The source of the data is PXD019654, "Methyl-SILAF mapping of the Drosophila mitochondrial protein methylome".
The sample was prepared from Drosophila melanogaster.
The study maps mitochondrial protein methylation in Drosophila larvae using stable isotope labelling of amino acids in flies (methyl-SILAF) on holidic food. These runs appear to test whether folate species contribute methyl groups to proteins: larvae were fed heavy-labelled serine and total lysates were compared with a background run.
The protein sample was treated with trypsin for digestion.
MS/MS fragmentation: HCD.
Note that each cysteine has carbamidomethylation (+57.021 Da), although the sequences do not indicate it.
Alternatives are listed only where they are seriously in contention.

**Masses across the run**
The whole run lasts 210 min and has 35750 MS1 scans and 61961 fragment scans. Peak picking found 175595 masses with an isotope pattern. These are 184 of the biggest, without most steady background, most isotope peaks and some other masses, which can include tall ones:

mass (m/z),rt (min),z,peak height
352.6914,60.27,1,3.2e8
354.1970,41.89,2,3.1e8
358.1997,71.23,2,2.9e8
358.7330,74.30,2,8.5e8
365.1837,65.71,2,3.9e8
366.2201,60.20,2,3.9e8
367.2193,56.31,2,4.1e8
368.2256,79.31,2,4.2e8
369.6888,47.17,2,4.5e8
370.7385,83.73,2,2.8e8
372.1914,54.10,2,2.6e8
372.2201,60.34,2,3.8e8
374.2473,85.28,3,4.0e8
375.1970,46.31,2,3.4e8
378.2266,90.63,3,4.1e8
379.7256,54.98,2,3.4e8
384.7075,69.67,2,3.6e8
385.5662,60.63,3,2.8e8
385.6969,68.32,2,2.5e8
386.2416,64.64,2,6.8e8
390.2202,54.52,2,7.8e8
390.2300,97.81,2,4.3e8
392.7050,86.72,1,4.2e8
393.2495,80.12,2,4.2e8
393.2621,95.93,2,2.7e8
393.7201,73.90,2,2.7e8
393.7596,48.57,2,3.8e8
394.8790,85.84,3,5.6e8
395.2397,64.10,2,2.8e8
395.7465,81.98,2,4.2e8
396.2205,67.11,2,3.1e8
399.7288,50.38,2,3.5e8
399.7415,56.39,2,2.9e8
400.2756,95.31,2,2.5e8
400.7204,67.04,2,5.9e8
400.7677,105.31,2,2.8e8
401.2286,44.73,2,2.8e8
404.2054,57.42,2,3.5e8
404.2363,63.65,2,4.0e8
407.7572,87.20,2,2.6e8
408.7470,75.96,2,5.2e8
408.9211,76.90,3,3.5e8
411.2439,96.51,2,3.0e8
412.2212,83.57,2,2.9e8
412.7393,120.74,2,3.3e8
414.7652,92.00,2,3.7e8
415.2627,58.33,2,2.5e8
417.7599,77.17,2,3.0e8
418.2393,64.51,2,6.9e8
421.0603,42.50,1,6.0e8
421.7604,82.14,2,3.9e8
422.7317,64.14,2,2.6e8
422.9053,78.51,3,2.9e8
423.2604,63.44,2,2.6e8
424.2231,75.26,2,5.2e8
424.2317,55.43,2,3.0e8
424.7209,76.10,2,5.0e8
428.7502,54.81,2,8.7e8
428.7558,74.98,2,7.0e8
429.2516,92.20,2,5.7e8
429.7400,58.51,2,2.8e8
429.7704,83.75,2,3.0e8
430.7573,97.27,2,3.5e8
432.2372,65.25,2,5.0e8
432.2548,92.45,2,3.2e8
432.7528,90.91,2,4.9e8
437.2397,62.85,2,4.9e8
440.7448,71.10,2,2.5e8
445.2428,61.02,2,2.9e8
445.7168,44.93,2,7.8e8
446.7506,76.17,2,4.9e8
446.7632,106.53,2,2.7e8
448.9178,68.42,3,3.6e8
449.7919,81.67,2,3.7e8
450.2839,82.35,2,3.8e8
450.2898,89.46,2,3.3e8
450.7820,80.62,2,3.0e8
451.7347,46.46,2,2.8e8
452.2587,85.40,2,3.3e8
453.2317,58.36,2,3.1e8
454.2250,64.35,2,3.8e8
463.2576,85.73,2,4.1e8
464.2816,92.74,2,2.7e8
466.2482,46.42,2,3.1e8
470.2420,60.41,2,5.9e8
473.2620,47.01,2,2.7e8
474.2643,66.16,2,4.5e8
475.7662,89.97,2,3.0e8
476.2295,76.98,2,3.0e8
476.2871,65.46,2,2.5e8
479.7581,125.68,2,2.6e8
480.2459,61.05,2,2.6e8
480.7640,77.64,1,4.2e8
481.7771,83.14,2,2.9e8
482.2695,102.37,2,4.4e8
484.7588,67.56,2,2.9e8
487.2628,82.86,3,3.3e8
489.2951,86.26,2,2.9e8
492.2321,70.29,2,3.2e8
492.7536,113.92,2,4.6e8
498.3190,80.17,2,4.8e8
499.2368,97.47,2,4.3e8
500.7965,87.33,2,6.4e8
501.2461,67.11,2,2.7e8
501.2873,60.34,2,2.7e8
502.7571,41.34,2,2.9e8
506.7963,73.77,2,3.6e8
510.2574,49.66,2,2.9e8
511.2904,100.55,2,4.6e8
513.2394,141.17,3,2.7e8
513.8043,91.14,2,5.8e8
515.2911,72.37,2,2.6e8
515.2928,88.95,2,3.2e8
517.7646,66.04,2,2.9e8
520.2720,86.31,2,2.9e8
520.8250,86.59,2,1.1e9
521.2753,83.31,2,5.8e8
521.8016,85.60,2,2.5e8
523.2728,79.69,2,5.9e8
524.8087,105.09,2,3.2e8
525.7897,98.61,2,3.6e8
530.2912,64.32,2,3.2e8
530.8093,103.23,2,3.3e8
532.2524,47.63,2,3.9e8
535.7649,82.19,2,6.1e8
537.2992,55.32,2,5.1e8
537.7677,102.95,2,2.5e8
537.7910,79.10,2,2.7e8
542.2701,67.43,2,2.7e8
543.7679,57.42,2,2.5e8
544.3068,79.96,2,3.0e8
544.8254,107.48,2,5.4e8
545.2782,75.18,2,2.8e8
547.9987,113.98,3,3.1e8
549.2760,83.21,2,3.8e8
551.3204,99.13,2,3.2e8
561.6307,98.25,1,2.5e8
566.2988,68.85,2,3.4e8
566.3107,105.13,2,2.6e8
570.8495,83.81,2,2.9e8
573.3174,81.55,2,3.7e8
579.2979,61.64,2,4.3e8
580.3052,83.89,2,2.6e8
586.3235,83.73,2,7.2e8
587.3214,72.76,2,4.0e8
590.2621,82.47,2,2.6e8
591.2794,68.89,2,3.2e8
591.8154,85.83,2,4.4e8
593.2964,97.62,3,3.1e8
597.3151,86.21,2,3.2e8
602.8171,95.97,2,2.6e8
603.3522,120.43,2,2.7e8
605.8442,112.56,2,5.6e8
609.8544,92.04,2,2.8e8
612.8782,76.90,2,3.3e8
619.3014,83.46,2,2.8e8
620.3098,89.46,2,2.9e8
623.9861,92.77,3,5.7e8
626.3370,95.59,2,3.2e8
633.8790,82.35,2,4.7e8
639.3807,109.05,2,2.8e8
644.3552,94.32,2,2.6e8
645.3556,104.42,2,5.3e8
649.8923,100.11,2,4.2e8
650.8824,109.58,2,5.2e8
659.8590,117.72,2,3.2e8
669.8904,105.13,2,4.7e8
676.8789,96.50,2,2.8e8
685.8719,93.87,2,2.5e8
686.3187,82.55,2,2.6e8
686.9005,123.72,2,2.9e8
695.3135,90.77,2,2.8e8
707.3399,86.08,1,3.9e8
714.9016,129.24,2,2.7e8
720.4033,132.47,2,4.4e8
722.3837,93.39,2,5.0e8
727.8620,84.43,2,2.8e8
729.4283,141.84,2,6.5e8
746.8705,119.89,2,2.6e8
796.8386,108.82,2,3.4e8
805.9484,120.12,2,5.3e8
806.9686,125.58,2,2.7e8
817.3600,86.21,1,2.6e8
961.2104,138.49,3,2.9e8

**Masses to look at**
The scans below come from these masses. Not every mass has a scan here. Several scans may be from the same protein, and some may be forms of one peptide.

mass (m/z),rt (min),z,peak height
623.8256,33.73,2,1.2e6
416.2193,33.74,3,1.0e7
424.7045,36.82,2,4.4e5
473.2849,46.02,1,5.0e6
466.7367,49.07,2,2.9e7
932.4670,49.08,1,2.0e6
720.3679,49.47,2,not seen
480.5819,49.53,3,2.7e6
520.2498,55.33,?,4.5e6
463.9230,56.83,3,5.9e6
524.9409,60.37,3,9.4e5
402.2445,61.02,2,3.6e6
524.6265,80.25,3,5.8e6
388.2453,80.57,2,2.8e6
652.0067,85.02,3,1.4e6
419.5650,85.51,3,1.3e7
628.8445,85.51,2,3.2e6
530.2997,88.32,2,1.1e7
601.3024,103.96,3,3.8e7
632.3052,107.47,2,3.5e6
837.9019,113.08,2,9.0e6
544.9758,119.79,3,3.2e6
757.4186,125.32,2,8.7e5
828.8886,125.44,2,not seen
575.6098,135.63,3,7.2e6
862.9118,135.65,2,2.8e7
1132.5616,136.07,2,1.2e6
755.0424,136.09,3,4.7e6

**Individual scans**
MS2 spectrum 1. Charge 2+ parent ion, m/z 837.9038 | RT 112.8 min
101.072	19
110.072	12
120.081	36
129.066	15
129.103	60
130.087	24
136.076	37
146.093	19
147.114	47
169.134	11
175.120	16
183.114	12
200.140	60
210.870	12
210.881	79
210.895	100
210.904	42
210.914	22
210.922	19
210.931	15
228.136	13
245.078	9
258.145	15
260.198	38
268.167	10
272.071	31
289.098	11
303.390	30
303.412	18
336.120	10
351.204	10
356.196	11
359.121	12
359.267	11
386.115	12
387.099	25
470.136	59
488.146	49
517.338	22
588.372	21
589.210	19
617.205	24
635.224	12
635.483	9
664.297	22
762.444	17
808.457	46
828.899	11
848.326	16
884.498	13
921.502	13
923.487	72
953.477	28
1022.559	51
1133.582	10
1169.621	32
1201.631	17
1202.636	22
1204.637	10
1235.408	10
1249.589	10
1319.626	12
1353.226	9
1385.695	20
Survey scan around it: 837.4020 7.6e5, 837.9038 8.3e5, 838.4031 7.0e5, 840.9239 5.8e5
Proposed peptide: QCDTFVDGYASAVLK isolated at M+1, 0.99
Ion assignments: y9 923.49; y1-H2O 129.10; y10 1022.56; b4-NH3 488.15; y1 147.11; y8 808.46; y2 260.20; imm. Y 136.08; imm. F 120.08; y11 1169.62; b2-NH3 272.07; b3-NH3 387.10; y1-NH3 130.09; y5 517.34; y6 588.37; y13 1385.70; a1 101.07; b7-H2O 848.33; int SAV 258.15; b3-H2O 386.12; b5-NH3 635.22; y3 359.27; b2 289.10; int DGY 336.12

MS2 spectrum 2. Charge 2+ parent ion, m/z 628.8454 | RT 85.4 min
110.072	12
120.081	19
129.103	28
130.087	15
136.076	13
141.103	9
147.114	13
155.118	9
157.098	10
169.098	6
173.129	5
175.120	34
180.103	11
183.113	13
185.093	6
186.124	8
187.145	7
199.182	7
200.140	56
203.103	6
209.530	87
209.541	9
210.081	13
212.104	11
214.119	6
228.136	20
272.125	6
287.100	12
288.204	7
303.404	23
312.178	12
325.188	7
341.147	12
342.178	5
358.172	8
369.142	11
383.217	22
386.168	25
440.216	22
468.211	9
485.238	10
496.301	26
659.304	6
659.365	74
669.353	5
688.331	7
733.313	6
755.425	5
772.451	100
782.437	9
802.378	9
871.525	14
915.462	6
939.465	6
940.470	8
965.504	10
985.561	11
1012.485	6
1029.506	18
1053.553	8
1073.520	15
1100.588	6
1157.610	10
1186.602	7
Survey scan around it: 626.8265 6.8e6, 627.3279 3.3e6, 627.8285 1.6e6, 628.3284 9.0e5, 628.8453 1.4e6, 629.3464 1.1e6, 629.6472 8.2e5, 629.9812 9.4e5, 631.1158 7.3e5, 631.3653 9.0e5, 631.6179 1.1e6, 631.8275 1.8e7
Proposed peptide: VGDNVLYLAHR, 0.99
Ion assignments: y6 772.45; y5 659.37; y1 175.12; a2 129.10; y4 496.30; b4 386.17; y3 383.22; y7 871.53; imm. Y 136.08; y2 312.18; imm. H 110.07; int GDN 287.10; b4-NH3 369.14; y8 985.56; b2 157.10; y10 1157.61; b5 485.24; b5-NH3 468.21; int NV-CO 186.12; a4 358.17; int NV 214.12; y9 1100.59; b3 272.13; y6-NH3 755.43

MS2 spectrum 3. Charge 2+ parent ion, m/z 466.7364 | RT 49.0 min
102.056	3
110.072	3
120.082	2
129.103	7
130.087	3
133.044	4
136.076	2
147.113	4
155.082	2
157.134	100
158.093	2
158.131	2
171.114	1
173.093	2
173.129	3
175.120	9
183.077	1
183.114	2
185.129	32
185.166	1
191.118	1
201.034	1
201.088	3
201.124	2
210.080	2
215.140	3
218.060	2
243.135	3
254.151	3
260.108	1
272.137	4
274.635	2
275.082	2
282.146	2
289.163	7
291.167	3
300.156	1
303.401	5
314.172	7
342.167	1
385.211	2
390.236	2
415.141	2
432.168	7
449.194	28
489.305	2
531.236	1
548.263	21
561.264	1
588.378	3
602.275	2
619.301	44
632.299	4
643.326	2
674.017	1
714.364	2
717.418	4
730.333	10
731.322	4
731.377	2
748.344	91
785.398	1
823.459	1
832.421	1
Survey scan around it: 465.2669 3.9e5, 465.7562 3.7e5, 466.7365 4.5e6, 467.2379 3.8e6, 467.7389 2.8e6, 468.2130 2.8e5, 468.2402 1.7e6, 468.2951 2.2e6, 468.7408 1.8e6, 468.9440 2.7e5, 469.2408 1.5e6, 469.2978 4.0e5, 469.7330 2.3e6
Proposed peptide: AIEAVCNR, 0.99
Ion assignments: a2 157.13; y6 748.34; y5 619.30; b2 185.13; y3 449.19; y4 548.26; y6-H2O 730.33; y1 175.12; b3 314.17; y3-NH3 432.17; y2 289.16; y2-NH3 272.14; y6-NH3 731.32; imm. C(cam) 133.04; int IE 243.14; int EA 201.09; imm. E 102.06; int IE-CO 215.14; b4 385.21; y1-NH3 158.09; int EA-CO 173.09; y5-NH3 602.28; int EAV-H2O 282.15; int CN 275.08; y4^2 274.64; y4-NH3 531.24; int AV 171.11; int VC 260.11; int EAV 300.16; int EA-H2O 183.08

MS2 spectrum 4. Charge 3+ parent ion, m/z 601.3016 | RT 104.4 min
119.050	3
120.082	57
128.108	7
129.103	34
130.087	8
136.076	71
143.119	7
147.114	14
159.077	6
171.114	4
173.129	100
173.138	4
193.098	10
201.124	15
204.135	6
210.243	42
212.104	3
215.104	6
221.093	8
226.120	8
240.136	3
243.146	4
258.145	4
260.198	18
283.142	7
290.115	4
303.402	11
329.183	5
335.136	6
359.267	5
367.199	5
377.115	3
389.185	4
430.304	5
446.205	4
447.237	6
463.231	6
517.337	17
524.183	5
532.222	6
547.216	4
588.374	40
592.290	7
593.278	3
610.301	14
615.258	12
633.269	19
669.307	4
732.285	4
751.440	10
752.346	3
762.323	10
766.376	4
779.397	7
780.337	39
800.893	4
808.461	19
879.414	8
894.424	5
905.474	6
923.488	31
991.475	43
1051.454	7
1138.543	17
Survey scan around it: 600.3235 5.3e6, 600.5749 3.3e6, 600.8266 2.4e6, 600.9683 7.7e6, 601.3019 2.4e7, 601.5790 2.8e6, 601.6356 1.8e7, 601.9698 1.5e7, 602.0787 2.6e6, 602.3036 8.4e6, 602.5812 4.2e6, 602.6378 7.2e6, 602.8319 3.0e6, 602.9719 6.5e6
Proposed peptide: KQCDTFVDGYASAVLK, 0.99
Ion assignments: imm. Y 136.08; imm. F 120.08; y6 588.37; b6 780.34; y1-H2O 129.10; y9 923.49; b5 633.27; y8 808.46; y2 260.20; y5 517.34; y1 147.11; b5-H2O 615.26; int GY-CO 193.10; b6-H2O 762.32; y7 751.44; y1-NH3 130.09; int GY 221.09; b7 879.41; b9 1051.45; int AV-CO 143.12; b4 532.22; int AS 159.08; int VD 215.10; y9-H2O 905.47; y4 430.30; int ASAV 329.18; int CDTF 524.18; y3 359.27; int AV 171.11; int SAV 258.15; b2-NH3 240.14; a6 752.35; int CDT 377.12

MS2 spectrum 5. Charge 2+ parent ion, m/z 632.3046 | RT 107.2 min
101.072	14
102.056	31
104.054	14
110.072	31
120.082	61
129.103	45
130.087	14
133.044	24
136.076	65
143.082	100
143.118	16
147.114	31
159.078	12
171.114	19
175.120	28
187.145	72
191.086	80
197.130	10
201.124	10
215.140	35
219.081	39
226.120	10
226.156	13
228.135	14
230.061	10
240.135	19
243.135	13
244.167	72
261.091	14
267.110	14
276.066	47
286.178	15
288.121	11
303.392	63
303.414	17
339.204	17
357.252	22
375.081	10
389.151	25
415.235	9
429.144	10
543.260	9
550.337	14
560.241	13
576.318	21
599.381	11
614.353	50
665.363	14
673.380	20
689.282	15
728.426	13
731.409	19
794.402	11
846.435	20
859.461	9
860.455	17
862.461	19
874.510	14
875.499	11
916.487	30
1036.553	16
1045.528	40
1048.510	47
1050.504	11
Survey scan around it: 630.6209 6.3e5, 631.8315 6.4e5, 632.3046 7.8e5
Proposed peptide: SMEGMELELPK, 0.99
Ion assignments: a2 191.09; y2 244.17; y1-H2O 129.10; y9 1045.53; b2 219.08; imm. E 102.06; y1 147.11; y8 916.49; y3 357.25; imm. M 104.05; y1-NH3 130.09; y2-H2O 226.16; y6 728.43; y5 599.38; y7 859.46

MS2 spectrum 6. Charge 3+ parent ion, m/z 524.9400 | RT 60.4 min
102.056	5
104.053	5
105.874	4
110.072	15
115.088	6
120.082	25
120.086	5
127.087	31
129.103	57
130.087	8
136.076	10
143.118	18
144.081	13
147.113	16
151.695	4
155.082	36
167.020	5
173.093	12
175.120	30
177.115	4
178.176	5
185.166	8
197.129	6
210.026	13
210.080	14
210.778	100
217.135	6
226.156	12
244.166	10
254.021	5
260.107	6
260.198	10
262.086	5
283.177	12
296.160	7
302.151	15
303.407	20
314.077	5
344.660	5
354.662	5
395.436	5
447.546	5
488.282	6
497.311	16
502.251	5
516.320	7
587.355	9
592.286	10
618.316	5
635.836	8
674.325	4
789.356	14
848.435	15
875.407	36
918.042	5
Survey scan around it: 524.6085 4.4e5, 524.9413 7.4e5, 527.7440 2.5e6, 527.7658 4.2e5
Proposed peptide: GPFLGPKPADECKR isolated at M+1, 0.80; else something else, 0.20
Ion assignments: b2 155.08; y7 875.41; a2 127.09; y1 175.12; imm. F 120.08; b3 302.15; int GPK 283.18; y4 592.29; y11^2 635.84; imm. E 102.06; y8^2 502.25

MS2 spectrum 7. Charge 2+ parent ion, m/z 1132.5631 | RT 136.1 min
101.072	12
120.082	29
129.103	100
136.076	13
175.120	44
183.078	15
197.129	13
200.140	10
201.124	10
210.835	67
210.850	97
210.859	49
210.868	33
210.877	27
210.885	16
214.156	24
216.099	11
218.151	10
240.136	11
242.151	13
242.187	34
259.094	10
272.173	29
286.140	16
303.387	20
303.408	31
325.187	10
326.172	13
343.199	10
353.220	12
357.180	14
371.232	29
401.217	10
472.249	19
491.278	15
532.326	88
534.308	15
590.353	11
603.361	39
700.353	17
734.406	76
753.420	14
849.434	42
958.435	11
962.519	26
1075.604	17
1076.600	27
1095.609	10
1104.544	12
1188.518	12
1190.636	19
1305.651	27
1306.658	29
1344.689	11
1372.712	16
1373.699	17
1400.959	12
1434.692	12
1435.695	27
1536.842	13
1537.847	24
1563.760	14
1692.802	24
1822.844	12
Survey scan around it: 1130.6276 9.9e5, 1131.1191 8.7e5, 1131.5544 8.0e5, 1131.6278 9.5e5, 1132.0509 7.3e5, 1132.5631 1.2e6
Proposed peptide: LKEAEEQEDDLLDMAPFLR isolated at M+2, 0.55; else LKEAEEQ(deam)EDDLLDMAPFLR isolated at M+1, 0.40
A deamidated peptide is hard to tell from a heavier isotope of the unmodified one.
Ion assignments, assuming the first: y4 532.33; y6 734.41; y1 175.12; y7 849.43; y5 603.36; b2 242.19; y11 13C 1306.66; b3 371.23; imm. F 120.08; y11 1305.65; y9 13C 1076.60; y12 13C 1435.70; y8 962.52; y10 1190.64; b6 700.35; y9 1075.60; imm. Q 101.07; y12 1434.69; b3-H2O 353.22

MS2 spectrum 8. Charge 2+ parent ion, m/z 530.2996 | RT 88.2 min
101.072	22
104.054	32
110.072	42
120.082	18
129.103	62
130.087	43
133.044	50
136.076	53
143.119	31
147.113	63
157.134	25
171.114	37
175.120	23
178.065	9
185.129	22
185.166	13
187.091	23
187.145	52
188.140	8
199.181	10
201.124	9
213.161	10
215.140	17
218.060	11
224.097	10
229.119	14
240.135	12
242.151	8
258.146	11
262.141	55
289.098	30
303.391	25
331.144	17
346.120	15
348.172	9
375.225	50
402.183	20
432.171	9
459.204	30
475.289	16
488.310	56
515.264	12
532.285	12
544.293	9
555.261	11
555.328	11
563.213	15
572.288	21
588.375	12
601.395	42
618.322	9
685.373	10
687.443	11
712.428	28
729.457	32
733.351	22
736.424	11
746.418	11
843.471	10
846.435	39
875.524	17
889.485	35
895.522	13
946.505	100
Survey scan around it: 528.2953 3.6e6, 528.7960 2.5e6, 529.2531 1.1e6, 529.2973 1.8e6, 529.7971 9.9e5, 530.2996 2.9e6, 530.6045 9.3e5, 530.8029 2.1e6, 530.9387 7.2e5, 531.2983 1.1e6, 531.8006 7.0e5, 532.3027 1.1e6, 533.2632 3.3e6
Proposed peptide: LGCQILLDK, 0.99
Ion assignments: y8 946.51; y1 147.11; y1-H2O 129.10; y4 488.31; y2 262.14; y3 375.23; imm. C(cam) 133.04; y1-NH3 130.09; y5 601.40; b2 171.11; y7 889.49; y6 729.46; a2 143.12; int CQ 289.10; b4 459.20; y6-NH3 712.43; imm. Q 101.07; b5 572.29; int CQI 402.18; b3 331.14; int GCQ 346.12; int LD 229.12; int CQIL 515.26; b5-NH3 555.26; int GC 218.06; b6 685.37; int LD-CO 201.12; a5 544.29; int QI 242.15
Another precursor seems to contribute: LASTVISQLK, charge 2, m/z 530.33; its peaks: b2 185.13; y4 475.29; y5 588.38; y6 687.44; y8 875.52

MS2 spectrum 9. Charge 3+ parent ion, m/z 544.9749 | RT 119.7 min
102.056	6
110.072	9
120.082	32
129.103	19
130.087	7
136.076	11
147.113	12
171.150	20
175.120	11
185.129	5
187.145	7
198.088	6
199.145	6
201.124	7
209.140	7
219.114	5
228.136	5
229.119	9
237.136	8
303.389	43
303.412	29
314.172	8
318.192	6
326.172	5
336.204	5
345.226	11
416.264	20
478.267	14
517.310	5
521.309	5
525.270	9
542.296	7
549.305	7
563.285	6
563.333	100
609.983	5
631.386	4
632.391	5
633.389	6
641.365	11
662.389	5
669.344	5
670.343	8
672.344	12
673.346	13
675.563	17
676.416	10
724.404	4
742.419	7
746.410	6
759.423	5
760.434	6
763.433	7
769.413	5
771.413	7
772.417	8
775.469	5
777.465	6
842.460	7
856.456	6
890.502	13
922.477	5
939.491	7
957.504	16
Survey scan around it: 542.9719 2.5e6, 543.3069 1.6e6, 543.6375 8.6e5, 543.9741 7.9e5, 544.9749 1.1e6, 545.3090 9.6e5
Proposed peptide: KDIANVTNTIFALGR, 0.99
Ion assignments: y5 563.33; imm. F 120.08; y4 416.26; b9 957.50; y1 175.12; b6 641.37; y3 345.23; y6 676.42; b5-NH3 525.27; b9-H2O 939.49; b5 542.30; b7 742.42; y7 777.47; y7-NH3 760.43; b8 856.46; b7-H2O 724.40

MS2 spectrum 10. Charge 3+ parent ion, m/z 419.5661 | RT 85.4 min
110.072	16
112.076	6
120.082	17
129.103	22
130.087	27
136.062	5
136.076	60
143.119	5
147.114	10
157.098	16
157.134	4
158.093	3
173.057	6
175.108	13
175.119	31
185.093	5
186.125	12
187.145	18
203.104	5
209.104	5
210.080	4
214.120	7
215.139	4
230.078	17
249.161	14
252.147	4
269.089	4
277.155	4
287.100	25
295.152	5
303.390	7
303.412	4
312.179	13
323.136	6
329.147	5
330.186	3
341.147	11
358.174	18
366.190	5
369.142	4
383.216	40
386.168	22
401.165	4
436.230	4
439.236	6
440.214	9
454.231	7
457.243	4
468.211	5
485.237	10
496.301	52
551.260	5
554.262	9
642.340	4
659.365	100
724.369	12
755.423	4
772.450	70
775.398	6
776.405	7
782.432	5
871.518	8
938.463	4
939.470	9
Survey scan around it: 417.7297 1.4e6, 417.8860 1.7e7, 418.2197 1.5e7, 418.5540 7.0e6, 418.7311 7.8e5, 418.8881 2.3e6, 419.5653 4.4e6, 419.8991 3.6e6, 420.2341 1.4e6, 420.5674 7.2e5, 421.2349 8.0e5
Same neutral mass as scan 2, at another charge and at about the same time. Shared peaks include scan 2's b5, y1, y2, y3, y4, y5, y6 and y7.
Proposed peptide: VGDNVLYLAHR, 0.99
Ion assignments: y5 659.37; y6 772.45; imm. Y 136.08; y4 496.30; y3 383.22; y1 175.12; int GDN 287.10; a2 129.10; b4 386.17; a4 358.17; int DN 230.08; imm. H 110.07; b2 157.10; int LY-CO 249.16; y2 312.18; int NV-CO 186.13; b5 485.24; y7 871.52; int NV 214.12; int GD 173.06; y2-NH3 295.15; int DNV 329.15; b5-NH3 468.21; y3-NH3 366.19; int AH 209.10; y5-NH3 642.34; int LY 277.16; a5 457.24; b4-NH3 369.14; y6-NH3 755.42; y1-NH3 158.09; y5^2 330.19

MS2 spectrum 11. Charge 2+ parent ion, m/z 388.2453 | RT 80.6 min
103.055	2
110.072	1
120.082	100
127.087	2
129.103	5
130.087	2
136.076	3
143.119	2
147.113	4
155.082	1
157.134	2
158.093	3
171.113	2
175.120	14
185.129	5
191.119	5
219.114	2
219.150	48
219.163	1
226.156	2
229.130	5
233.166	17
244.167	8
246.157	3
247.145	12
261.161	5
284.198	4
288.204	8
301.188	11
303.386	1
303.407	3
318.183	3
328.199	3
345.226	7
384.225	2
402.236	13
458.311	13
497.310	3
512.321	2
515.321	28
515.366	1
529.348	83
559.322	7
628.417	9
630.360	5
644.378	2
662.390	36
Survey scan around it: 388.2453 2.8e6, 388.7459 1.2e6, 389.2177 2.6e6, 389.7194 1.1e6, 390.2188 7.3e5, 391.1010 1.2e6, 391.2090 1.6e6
Proposed peptide: FVALVAR, 0.95
Ion assignments: imm. F 120.08; y5 529.35; a2 219.15; y1 175.12; y4 458.31; b2 247.15; y6 628.42; y3 345.23; int AL 185.13; int VAL 284.20; y2 246.16; b3 318.18; y3-NH3 328.20; y1-NH3 158.09; int AL-CO 157.13; int VA-CO 143.12; int VA 171.11; b5-H2O 512.32

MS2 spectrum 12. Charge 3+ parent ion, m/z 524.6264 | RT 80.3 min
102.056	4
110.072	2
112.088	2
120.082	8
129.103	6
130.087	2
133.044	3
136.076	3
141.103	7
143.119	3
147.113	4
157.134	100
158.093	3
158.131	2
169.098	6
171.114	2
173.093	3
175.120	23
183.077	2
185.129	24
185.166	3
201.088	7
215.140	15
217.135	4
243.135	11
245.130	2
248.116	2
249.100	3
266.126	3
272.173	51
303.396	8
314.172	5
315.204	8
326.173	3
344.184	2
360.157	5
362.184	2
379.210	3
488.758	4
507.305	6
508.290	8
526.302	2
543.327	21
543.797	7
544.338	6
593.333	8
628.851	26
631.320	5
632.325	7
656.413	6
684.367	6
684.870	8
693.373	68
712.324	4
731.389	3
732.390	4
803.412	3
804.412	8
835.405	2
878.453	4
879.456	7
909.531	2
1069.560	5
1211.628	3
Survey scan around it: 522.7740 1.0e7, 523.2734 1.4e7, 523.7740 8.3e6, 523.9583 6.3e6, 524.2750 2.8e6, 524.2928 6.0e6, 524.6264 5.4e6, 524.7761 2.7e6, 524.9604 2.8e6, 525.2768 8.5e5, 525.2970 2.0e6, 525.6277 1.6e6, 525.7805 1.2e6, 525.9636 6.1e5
Proposed peptide: AIEAVCNRLPATVR isolated at M+2, 0.99
Ion assignments: a2 157.13; y12^2 693.37; y11^2 628.85; b2 185.13; y1 175.12; y5 543.33; int IE-CO 215.14; int IE 243.14; y10^2 593.33; y12-H2O^2 13C 684.87; y9^2 543.80; int PA-CO 141.10; int EA 201.09; y12-H2O^2 684.37; int PA 169.10; y6 656.41; y9-NH3 1069.56; b3 314.17; imm. E 102.06; int AT 173.09; y1-NH3 158.09; int AV-CO 143.12; imm. C(cam) 133.04; y8-NH3 909.53; int EA-H2O 183.08; y5-NH3 526.30; imm. R-NH3 112.09; int AV 171.11

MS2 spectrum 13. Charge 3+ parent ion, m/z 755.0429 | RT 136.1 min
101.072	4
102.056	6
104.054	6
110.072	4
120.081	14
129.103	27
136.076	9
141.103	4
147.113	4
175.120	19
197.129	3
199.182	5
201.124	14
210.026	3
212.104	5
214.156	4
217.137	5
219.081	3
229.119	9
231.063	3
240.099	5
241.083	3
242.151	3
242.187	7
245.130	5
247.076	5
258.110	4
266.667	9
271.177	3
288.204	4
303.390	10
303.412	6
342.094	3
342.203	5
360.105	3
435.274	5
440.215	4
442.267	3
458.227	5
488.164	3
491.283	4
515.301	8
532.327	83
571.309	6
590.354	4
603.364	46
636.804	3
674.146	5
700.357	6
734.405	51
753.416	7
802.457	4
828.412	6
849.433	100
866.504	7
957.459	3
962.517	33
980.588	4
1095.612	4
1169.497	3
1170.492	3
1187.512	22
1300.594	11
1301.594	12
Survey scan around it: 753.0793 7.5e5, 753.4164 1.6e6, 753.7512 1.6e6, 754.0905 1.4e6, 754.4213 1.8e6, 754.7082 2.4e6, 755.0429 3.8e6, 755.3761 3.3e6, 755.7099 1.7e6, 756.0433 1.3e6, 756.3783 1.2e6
Proposed peptide: LKEAEEQEDDLLDMAPFLR isolated at M+1, 0.98
Ion assignments: y7 849.43; y4 532.33; y6 734.41; y5 603.36; y8 962.52; b10 1187.51; y1 175.12; imm. F 120.08; int DL-CO 201.12; b11 13C 1301.59; b11 1300.59; y4^2 266.67; int DL 229.12; y4-NH3 515.30; b2 242.19; b6 700.36; imm. E 102.06; b5 571.31; imm. M 104.05; b7 828.41; int PF 245.13; int EQ-H2O 240.10; y3 435.27; int DM 247.08; int DLL 342.20; int KEAE 458.23; int EQ 258.11; imm. Q 101.07; y2 288.20; int EDD 360.11; int DM-CO 219.08; b10-NH3 1170.49; y2-NH3 271.18; b4 442.27; b8 957.46; int EDD-H2O 342.09; int QEDD 488.16; b10-H2O 1169.50; int DD 231.06

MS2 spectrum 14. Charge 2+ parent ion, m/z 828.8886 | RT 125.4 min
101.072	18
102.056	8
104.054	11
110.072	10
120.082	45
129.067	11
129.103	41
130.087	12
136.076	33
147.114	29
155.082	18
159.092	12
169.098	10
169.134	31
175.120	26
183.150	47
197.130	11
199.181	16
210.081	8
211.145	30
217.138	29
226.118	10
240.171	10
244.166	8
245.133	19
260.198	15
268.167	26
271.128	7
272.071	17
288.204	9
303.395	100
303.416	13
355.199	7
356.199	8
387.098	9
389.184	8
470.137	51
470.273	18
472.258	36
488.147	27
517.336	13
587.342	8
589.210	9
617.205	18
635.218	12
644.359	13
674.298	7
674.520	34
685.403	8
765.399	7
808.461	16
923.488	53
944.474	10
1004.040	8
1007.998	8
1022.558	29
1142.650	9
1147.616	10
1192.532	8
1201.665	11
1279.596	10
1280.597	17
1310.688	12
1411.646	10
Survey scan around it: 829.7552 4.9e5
Against scan 4, the neutral mass is about 145.12 Da lighter. Recurring here: scan 4's y1, y2, y5, y8 and y9. Moved by the same mass: scan 4's b4 to 387.10 (b3 here), b5 to 488.15 (b4 here), b6 to 635.22 (b5 here).
Proposed peptide: (pyro)-QCDTFVDGYASAVLK, 0.99
Ion assignments: y9 923.49; b4-H2O 470.14; imm. F 120.08; y1-H2O 129.10; imm. Y 136.08; y10 1022.56; y1 147.11; b4 488.15; b5-H2O 617.21; imm. Q 101.07; b2 272.07; y8 808.46; y2 260.20; y5 517.34; y1-NH3 130.09; b5 635.22; b3 387.10

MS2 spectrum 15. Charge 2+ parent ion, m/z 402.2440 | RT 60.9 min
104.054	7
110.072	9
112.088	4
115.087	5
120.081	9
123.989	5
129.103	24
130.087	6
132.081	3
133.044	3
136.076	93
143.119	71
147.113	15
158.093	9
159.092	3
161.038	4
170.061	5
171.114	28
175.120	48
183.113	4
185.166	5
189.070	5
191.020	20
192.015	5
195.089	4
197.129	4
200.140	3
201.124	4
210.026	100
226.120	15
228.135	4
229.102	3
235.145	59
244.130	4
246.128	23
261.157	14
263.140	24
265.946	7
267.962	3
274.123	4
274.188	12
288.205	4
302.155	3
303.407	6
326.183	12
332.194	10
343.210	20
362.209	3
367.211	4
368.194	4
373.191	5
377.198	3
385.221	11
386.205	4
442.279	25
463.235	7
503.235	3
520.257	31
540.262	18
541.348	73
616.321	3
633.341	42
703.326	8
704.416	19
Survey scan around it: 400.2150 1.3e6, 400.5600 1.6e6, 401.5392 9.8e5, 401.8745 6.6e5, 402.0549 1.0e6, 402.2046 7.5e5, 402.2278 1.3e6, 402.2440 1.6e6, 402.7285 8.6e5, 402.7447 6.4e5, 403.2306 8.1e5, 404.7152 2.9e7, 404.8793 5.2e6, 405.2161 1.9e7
Proposed peptide: VYVVPAR, 0.99
Ion assignments: imm. Y 136.08; y5 541.35; a2 235.15; y1 175.12; y4 442.28; b2 263.14; y3 343.21; y6 704.42; y3-NH3 326.18; y1-NH3 158.09; imm. R-NH3 112.09; b3 362.21
Another precursor seems to contribute: AVLGMANK, charge 2, m/z 402.23; its peaks: y1 147.11; b2 171.11; y2 261.16; y3 332.19; y4 463.24; y5 520.26; y6 633.34

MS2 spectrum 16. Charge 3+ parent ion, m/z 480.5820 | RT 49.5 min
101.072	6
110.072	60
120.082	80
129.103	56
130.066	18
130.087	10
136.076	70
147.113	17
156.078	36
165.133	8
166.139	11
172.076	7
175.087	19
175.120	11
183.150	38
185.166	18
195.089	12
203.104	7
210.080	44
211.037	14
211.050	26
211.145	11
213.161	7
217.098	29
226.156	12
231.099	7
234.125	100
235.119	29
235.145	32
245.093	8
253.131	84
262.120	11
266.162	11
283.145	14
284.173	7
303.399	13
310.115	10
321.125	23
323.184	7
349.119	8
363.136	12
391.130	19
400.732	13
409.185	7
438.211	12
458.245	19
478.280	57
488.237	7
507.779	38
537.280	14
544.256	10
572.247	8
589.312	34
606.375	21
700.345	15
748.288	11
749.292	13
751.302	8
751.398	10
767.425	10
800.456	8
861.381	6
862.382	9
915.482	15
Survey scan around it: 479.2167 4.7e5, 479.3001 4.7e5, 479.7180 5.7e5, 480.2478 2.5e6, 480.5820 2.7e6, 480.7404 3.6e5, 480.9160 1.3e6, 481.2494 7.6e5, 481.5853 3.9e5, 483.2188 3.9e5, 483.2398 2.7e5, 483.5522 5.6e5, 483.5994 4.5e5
Proposed peptide: NFYVDGHKPKPH isolated at M+1, 0.99
Ion assignments: a2 234.13; y2 253.13; imm. F 120.08; imm. Y 136.08; imm. H 110.07; y4 478.28; y9^2 507.78; y1 156.08; y10^2 589.31; y2-H2O 235.12; y5 606.38; y8^2 458.25; y8 915.48; y7^2 400.73; int GH 195.09; int KP 226.16; int DGHK 438.21; b2 262.12; int HK 266.16; int DGH 310.12; b2-NH3 245.09; y7 800.46; int VDGH 409.19; int GHK 323.18

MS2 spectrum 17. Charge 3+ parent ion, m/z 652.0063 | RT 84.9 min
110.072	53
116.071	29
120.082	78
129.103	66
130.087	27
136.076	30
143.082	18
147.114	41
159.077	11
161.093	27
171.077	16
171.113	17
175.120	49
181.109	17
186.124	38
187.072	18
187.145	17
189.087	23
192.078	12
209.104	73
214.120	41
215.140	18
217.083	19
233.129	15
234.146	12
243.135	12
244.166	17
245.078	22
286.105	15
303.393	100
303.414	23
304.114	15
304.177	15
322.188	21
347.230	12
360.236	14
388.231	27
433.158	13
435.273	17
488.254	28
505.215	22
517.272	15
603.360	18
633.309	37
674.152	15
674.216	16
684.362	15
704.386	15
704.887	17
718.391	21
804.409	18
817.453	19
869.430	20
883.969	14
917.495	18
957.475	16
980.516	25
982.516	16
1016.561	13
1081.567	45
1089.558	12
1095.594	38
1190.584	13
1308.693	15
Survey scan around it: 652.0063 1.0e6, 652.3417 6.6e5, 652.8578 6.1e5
Proposed peptide: STDEIVNITYVDKDGKR isolated at M+1, 0.99
Ion assignments: y1 175.12; y9 1081.57; imm. Y 136.08; a2 161.09; y8 980.52; b2 189.09; y6 718.39; y7 817.45; y5 603.36; y12^2 13C 704.89; b2-H2O 171.08; b3 304.11; y12^2 704.39; y11 1308.69; b3-H2O 286.11; y3 360.24; b4 433.16

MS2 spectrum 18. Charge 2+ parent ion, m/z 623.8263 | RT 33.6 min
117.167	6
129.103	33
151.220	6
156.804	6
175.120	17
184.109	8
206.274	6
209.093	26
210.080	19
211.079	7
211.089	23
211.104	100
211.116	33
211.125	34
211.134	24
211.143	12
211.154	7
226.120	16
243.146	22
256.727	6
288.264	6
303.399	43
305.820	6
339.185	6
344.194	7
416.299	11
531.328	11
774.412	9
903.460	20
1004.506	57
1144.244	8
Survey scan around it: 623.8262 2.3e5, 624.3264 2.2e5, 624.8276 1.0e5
Proposed peptide: NKTEQDDIKR, 0.99
Ion assignments: y8 1004.51; b2 243.15; y7 903.46; y1 175.12; b2-NH3 226.12; y4 531.33; y3 416.30; y6 774.41; b3 344.19

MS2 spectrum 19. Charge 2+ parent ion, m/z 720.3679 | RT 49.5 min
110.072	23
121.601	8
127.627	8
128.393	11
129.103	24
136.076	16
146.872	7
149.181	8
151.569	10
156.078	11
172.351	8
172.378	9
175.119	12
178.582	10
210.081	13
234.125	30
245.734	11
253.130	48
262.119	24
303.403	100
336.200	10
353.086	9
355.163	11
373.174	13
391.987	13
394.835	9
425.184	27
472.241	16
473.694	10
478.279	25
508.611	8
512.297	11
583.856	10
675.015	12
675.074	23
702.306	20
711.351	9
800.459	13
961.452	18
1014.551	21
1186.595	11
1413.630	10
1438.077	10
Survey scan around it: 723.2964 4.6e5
Proposed peptide: NFYVDGHKPKPH isolated at M+1, 0.99
Ion assignments: y2 253.13; a2 234.13; b3 425.18; y4 478.28; b2 262.12; imm. H 110.07; y9 1014.55; b8 961.45; imm. Y 136.08; y7 800.46; b10 1186.60; y1 156.08; p-NH3^2 711.35

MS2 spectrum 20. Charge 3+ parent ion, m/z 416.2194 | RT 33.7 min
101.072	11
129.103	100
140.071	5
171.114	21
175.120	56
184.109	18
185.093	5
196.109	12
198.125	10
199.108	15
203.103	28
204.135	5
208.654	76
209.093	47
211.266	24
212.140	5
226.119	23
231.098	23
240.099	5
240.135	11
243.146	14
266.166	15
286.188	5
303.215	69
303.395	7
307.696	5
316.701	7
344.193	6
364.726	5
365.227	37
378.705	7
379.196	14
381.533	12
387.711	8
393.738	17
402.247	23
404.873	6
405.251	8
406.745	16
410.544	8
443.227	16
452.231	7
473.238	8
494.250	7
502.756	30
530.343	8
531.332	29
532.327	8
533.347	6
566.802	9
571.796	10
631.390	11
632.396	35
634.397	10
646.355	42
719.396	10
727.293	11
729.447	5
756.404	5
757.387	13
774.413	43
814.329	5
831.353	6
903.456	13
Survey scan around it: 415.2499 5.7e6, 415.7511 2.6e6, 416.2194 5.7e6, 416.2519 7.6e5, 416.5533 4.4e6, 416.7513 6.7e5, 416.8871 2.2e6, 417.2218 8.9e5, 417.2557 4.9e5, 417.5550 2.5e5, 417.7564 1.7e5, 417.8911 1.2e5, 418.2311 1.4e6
Same neutral mass as scan 18, at another charge and at about the same time. Shared peaks include scan 18's b2, b3, y1, y4, y6 and y7.
Proposed peptide: NKTEQDDIKR, 0.99
Ion assignments: y3^2 208.65; y2 303.22; y1 175.12; y6 774.41; y5 646.36; y8^2 502.76; y4 531.33; int TE-CO 203.10; b2-NH3 226.12; int TE 231.10; y7-H2O^2 443.23; y4^2 266.17; b2 243.15; y6-NH3^2 379.20; y7 903.46; y6-NH3 757.39; imm. Q 101.07; y9^2 566.80; b4 473.24; y6^2 387.71; p-NH3^3 410.54; y6-H2O^2 378.71; y7^2 452.23; b3 344.19; b7 831.35; y2-NH3 286.19; y6-H2O 756.40; b7-NH3 814.33

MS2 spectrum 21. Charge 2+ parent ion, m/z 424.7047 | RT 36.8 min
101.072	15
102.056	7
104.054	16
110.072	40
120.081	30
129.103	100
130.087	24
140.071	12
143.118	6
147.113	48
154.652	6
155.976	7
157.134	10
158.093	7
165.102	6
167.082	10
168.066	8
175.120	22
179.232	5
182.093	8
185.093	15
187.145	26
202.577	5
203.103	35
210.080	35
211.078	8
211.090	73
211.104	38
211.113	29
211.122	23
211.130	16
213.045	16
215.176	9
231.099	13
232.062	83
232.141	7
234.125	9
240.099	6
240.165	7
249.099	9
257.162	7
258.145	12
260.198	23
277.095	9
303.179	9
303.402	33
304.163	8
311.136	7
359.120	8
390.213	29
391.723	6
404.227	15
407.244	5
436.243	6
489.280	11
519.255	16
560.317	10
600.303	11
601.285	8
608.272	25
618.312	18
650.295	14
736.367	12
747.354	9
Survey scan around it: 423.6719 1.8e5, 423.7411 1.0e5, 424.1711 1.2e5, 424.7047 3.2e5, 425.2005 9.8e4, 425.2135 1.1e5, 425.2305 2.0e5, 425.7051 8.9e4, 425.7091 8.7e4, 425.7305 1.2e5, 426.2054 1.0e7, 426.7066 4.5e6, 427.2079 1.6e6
Proposed peptide: TEQDDIK, 0.95
Ion assignments: y1-H2O 129.10; y1 147.11; a2 203.10; y1-NH3 130.09; y2 260.20; y5 618.31; imm. Q 101.07; b2 231.10; y5-H2O 600.30; y6 747.35; y5-NH3 601.29; imm. E 102.06

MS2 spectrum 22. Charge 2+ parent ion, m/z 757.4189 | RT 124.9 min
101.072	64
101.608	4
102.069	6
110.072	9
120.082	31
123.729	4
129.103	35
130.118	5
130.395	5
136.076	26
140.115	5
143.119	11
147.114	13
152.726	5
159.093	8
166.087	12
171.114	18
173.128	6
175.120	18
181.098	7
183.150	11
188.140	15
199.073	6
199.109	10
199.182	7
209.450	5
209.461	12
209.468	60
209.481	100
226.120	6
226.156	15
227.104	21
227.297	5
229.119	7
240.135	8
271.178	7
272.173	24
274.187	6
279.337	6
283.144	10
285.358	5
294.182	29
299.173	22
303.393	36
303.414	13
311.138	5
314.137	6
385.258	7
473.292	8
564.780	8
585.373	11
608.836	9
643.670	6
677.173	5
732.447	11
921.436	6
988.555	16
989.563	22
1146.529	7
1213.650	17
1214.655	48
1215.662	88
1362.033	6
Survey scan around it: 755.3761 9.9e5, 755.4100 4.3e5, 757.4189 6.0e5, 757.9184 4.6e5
Proposed peptide: no confident match

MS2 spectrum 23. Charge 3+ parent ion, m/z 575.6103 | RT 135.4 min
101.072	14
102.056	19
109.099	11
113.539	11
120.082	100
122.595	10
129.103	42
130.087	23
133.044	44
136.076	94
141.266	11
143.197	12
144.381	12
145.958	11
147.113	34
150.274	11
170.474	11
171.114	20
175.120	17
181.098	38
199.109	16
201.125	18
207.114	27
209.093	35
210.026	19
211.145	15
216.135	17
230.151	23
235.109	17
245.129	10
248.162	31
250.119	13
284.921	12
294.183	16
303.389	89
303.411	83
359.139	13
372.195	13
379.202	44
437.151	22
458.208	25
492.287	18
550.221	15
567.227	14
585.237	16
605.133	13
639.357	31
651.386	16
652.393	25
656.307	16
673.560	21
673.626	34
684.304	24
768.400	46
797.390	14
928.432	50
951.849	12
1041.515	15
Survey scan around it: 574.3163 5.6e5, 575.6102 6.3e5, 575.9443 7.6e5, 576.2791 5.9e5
Proposed peptide: EPPTCVLCEFIMTK, 0.99
Ion assignments: imm. F 120.08; y7 928.43; y6 768.40; imm. C(cam) 133.04; y3 379.20; y1-H2O 129.10; y3-H2O^2 181.10; b2-H2O 209.09; y1 147.11; y2 248.16; y5 639.36; int PTCV 458.21; b6 684.30; y1-NH3 130.09; y2-H2O 230.15; int CEF 437.15; a1 102.06; y4 492.29; b5 585.24; a6 656.31; a2 199.11; y8 1041.52; b7 797.39; b5-H2O 567.23; int PTC 359.14

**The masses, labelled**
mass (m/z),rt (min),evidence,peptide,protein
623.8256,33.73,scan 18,NKTEQDDIKR,Sap-r
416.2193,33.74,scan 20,NKTEQDDIKR,Sap-r
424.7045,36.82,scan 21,TEQDDIK,Sap-r
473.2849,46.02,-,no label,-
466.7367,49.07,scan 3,AIEAVCNR,Sap-r
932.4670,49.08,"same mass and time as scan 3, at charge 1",AIEAVCNR,Sap-r
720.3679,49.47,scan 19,NFYVDGHKPKPH isolated at M+1,Fdx1
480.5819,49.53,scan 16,NFYVDGHKPKPH isolated at M+1,Fdx1
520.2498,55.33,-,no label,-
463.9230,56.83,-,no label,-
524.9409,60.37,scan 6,GPFLGPKPADECKR isolated at M+1 (uncertain),"Mp20, if the peptide is right"
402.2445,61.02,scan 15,VYVVPAR,gzl
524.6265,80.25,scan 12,AIEAVCNRLPATVR isolated at M+2,Sap-r
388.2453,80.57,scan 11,FVALVAR,gzl
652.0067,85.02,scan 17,STDEIVNITYVDKDGKR isolated at M+1,Fdx1
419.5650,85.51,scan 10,VGDNVLYLAHR,Fdx1
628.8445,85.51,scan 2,VGDNVLYLAHR,Fdx1
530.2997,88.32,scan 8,LGCQILLDK,Fdx1
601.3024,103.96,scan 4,KQCDTFVDGYASAVLK,Sap-r
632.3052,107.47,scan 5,SMEGMELELPK,Fdx1
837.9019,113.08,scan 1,QCDTFVDGYASAVLK isolated at M+1,Sap-r
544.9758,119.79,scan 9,KDIANVTNTIFALGR,Mp20
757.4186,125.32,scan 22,no label,-
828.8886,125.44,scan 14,(pyro)-QCDTFVDGYASAVLK,Sap-r
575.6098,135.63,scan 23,EPPTCVLCEFIMTK,Sap-r
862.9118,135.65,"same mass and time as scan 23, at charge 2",EPPTCVLCEFIMTK,Sap-r
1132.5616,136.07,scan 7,LKEAEEQEDDLLDMAPFLR isolated at M+2 (uncertain),Fdx1
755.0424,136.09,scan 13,LKEAEEQEDDLLDMAPFLR isolated at M+1,Fdx1

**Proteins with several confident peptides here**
- Scans 1, 3, 4, 12, 14, 18, 20, 21 and 23: 7 peptides of BcDNA.GH08312 (Sap-r, Q9Y125). These scans cover residues 773-786 and 793-832 of its 953 residues.
- Scans 2, 5, 7, 8, 10, 13, 16, 17 and 19: 6 peptides of Adrenodoxin-like protein 1, mitochondrial (Fdx1, P37193). These scans cover residues 52-68, 75-85, 115-133, 138-157 and 161-172 of its 172 residues.
- Scans 11 and 15: 2 peptides of E3 ubiquitin-protein ligase Godzilla (gzl, Q9VI20). These scans cover residues 60-66 and 89-95 of its 536 residues.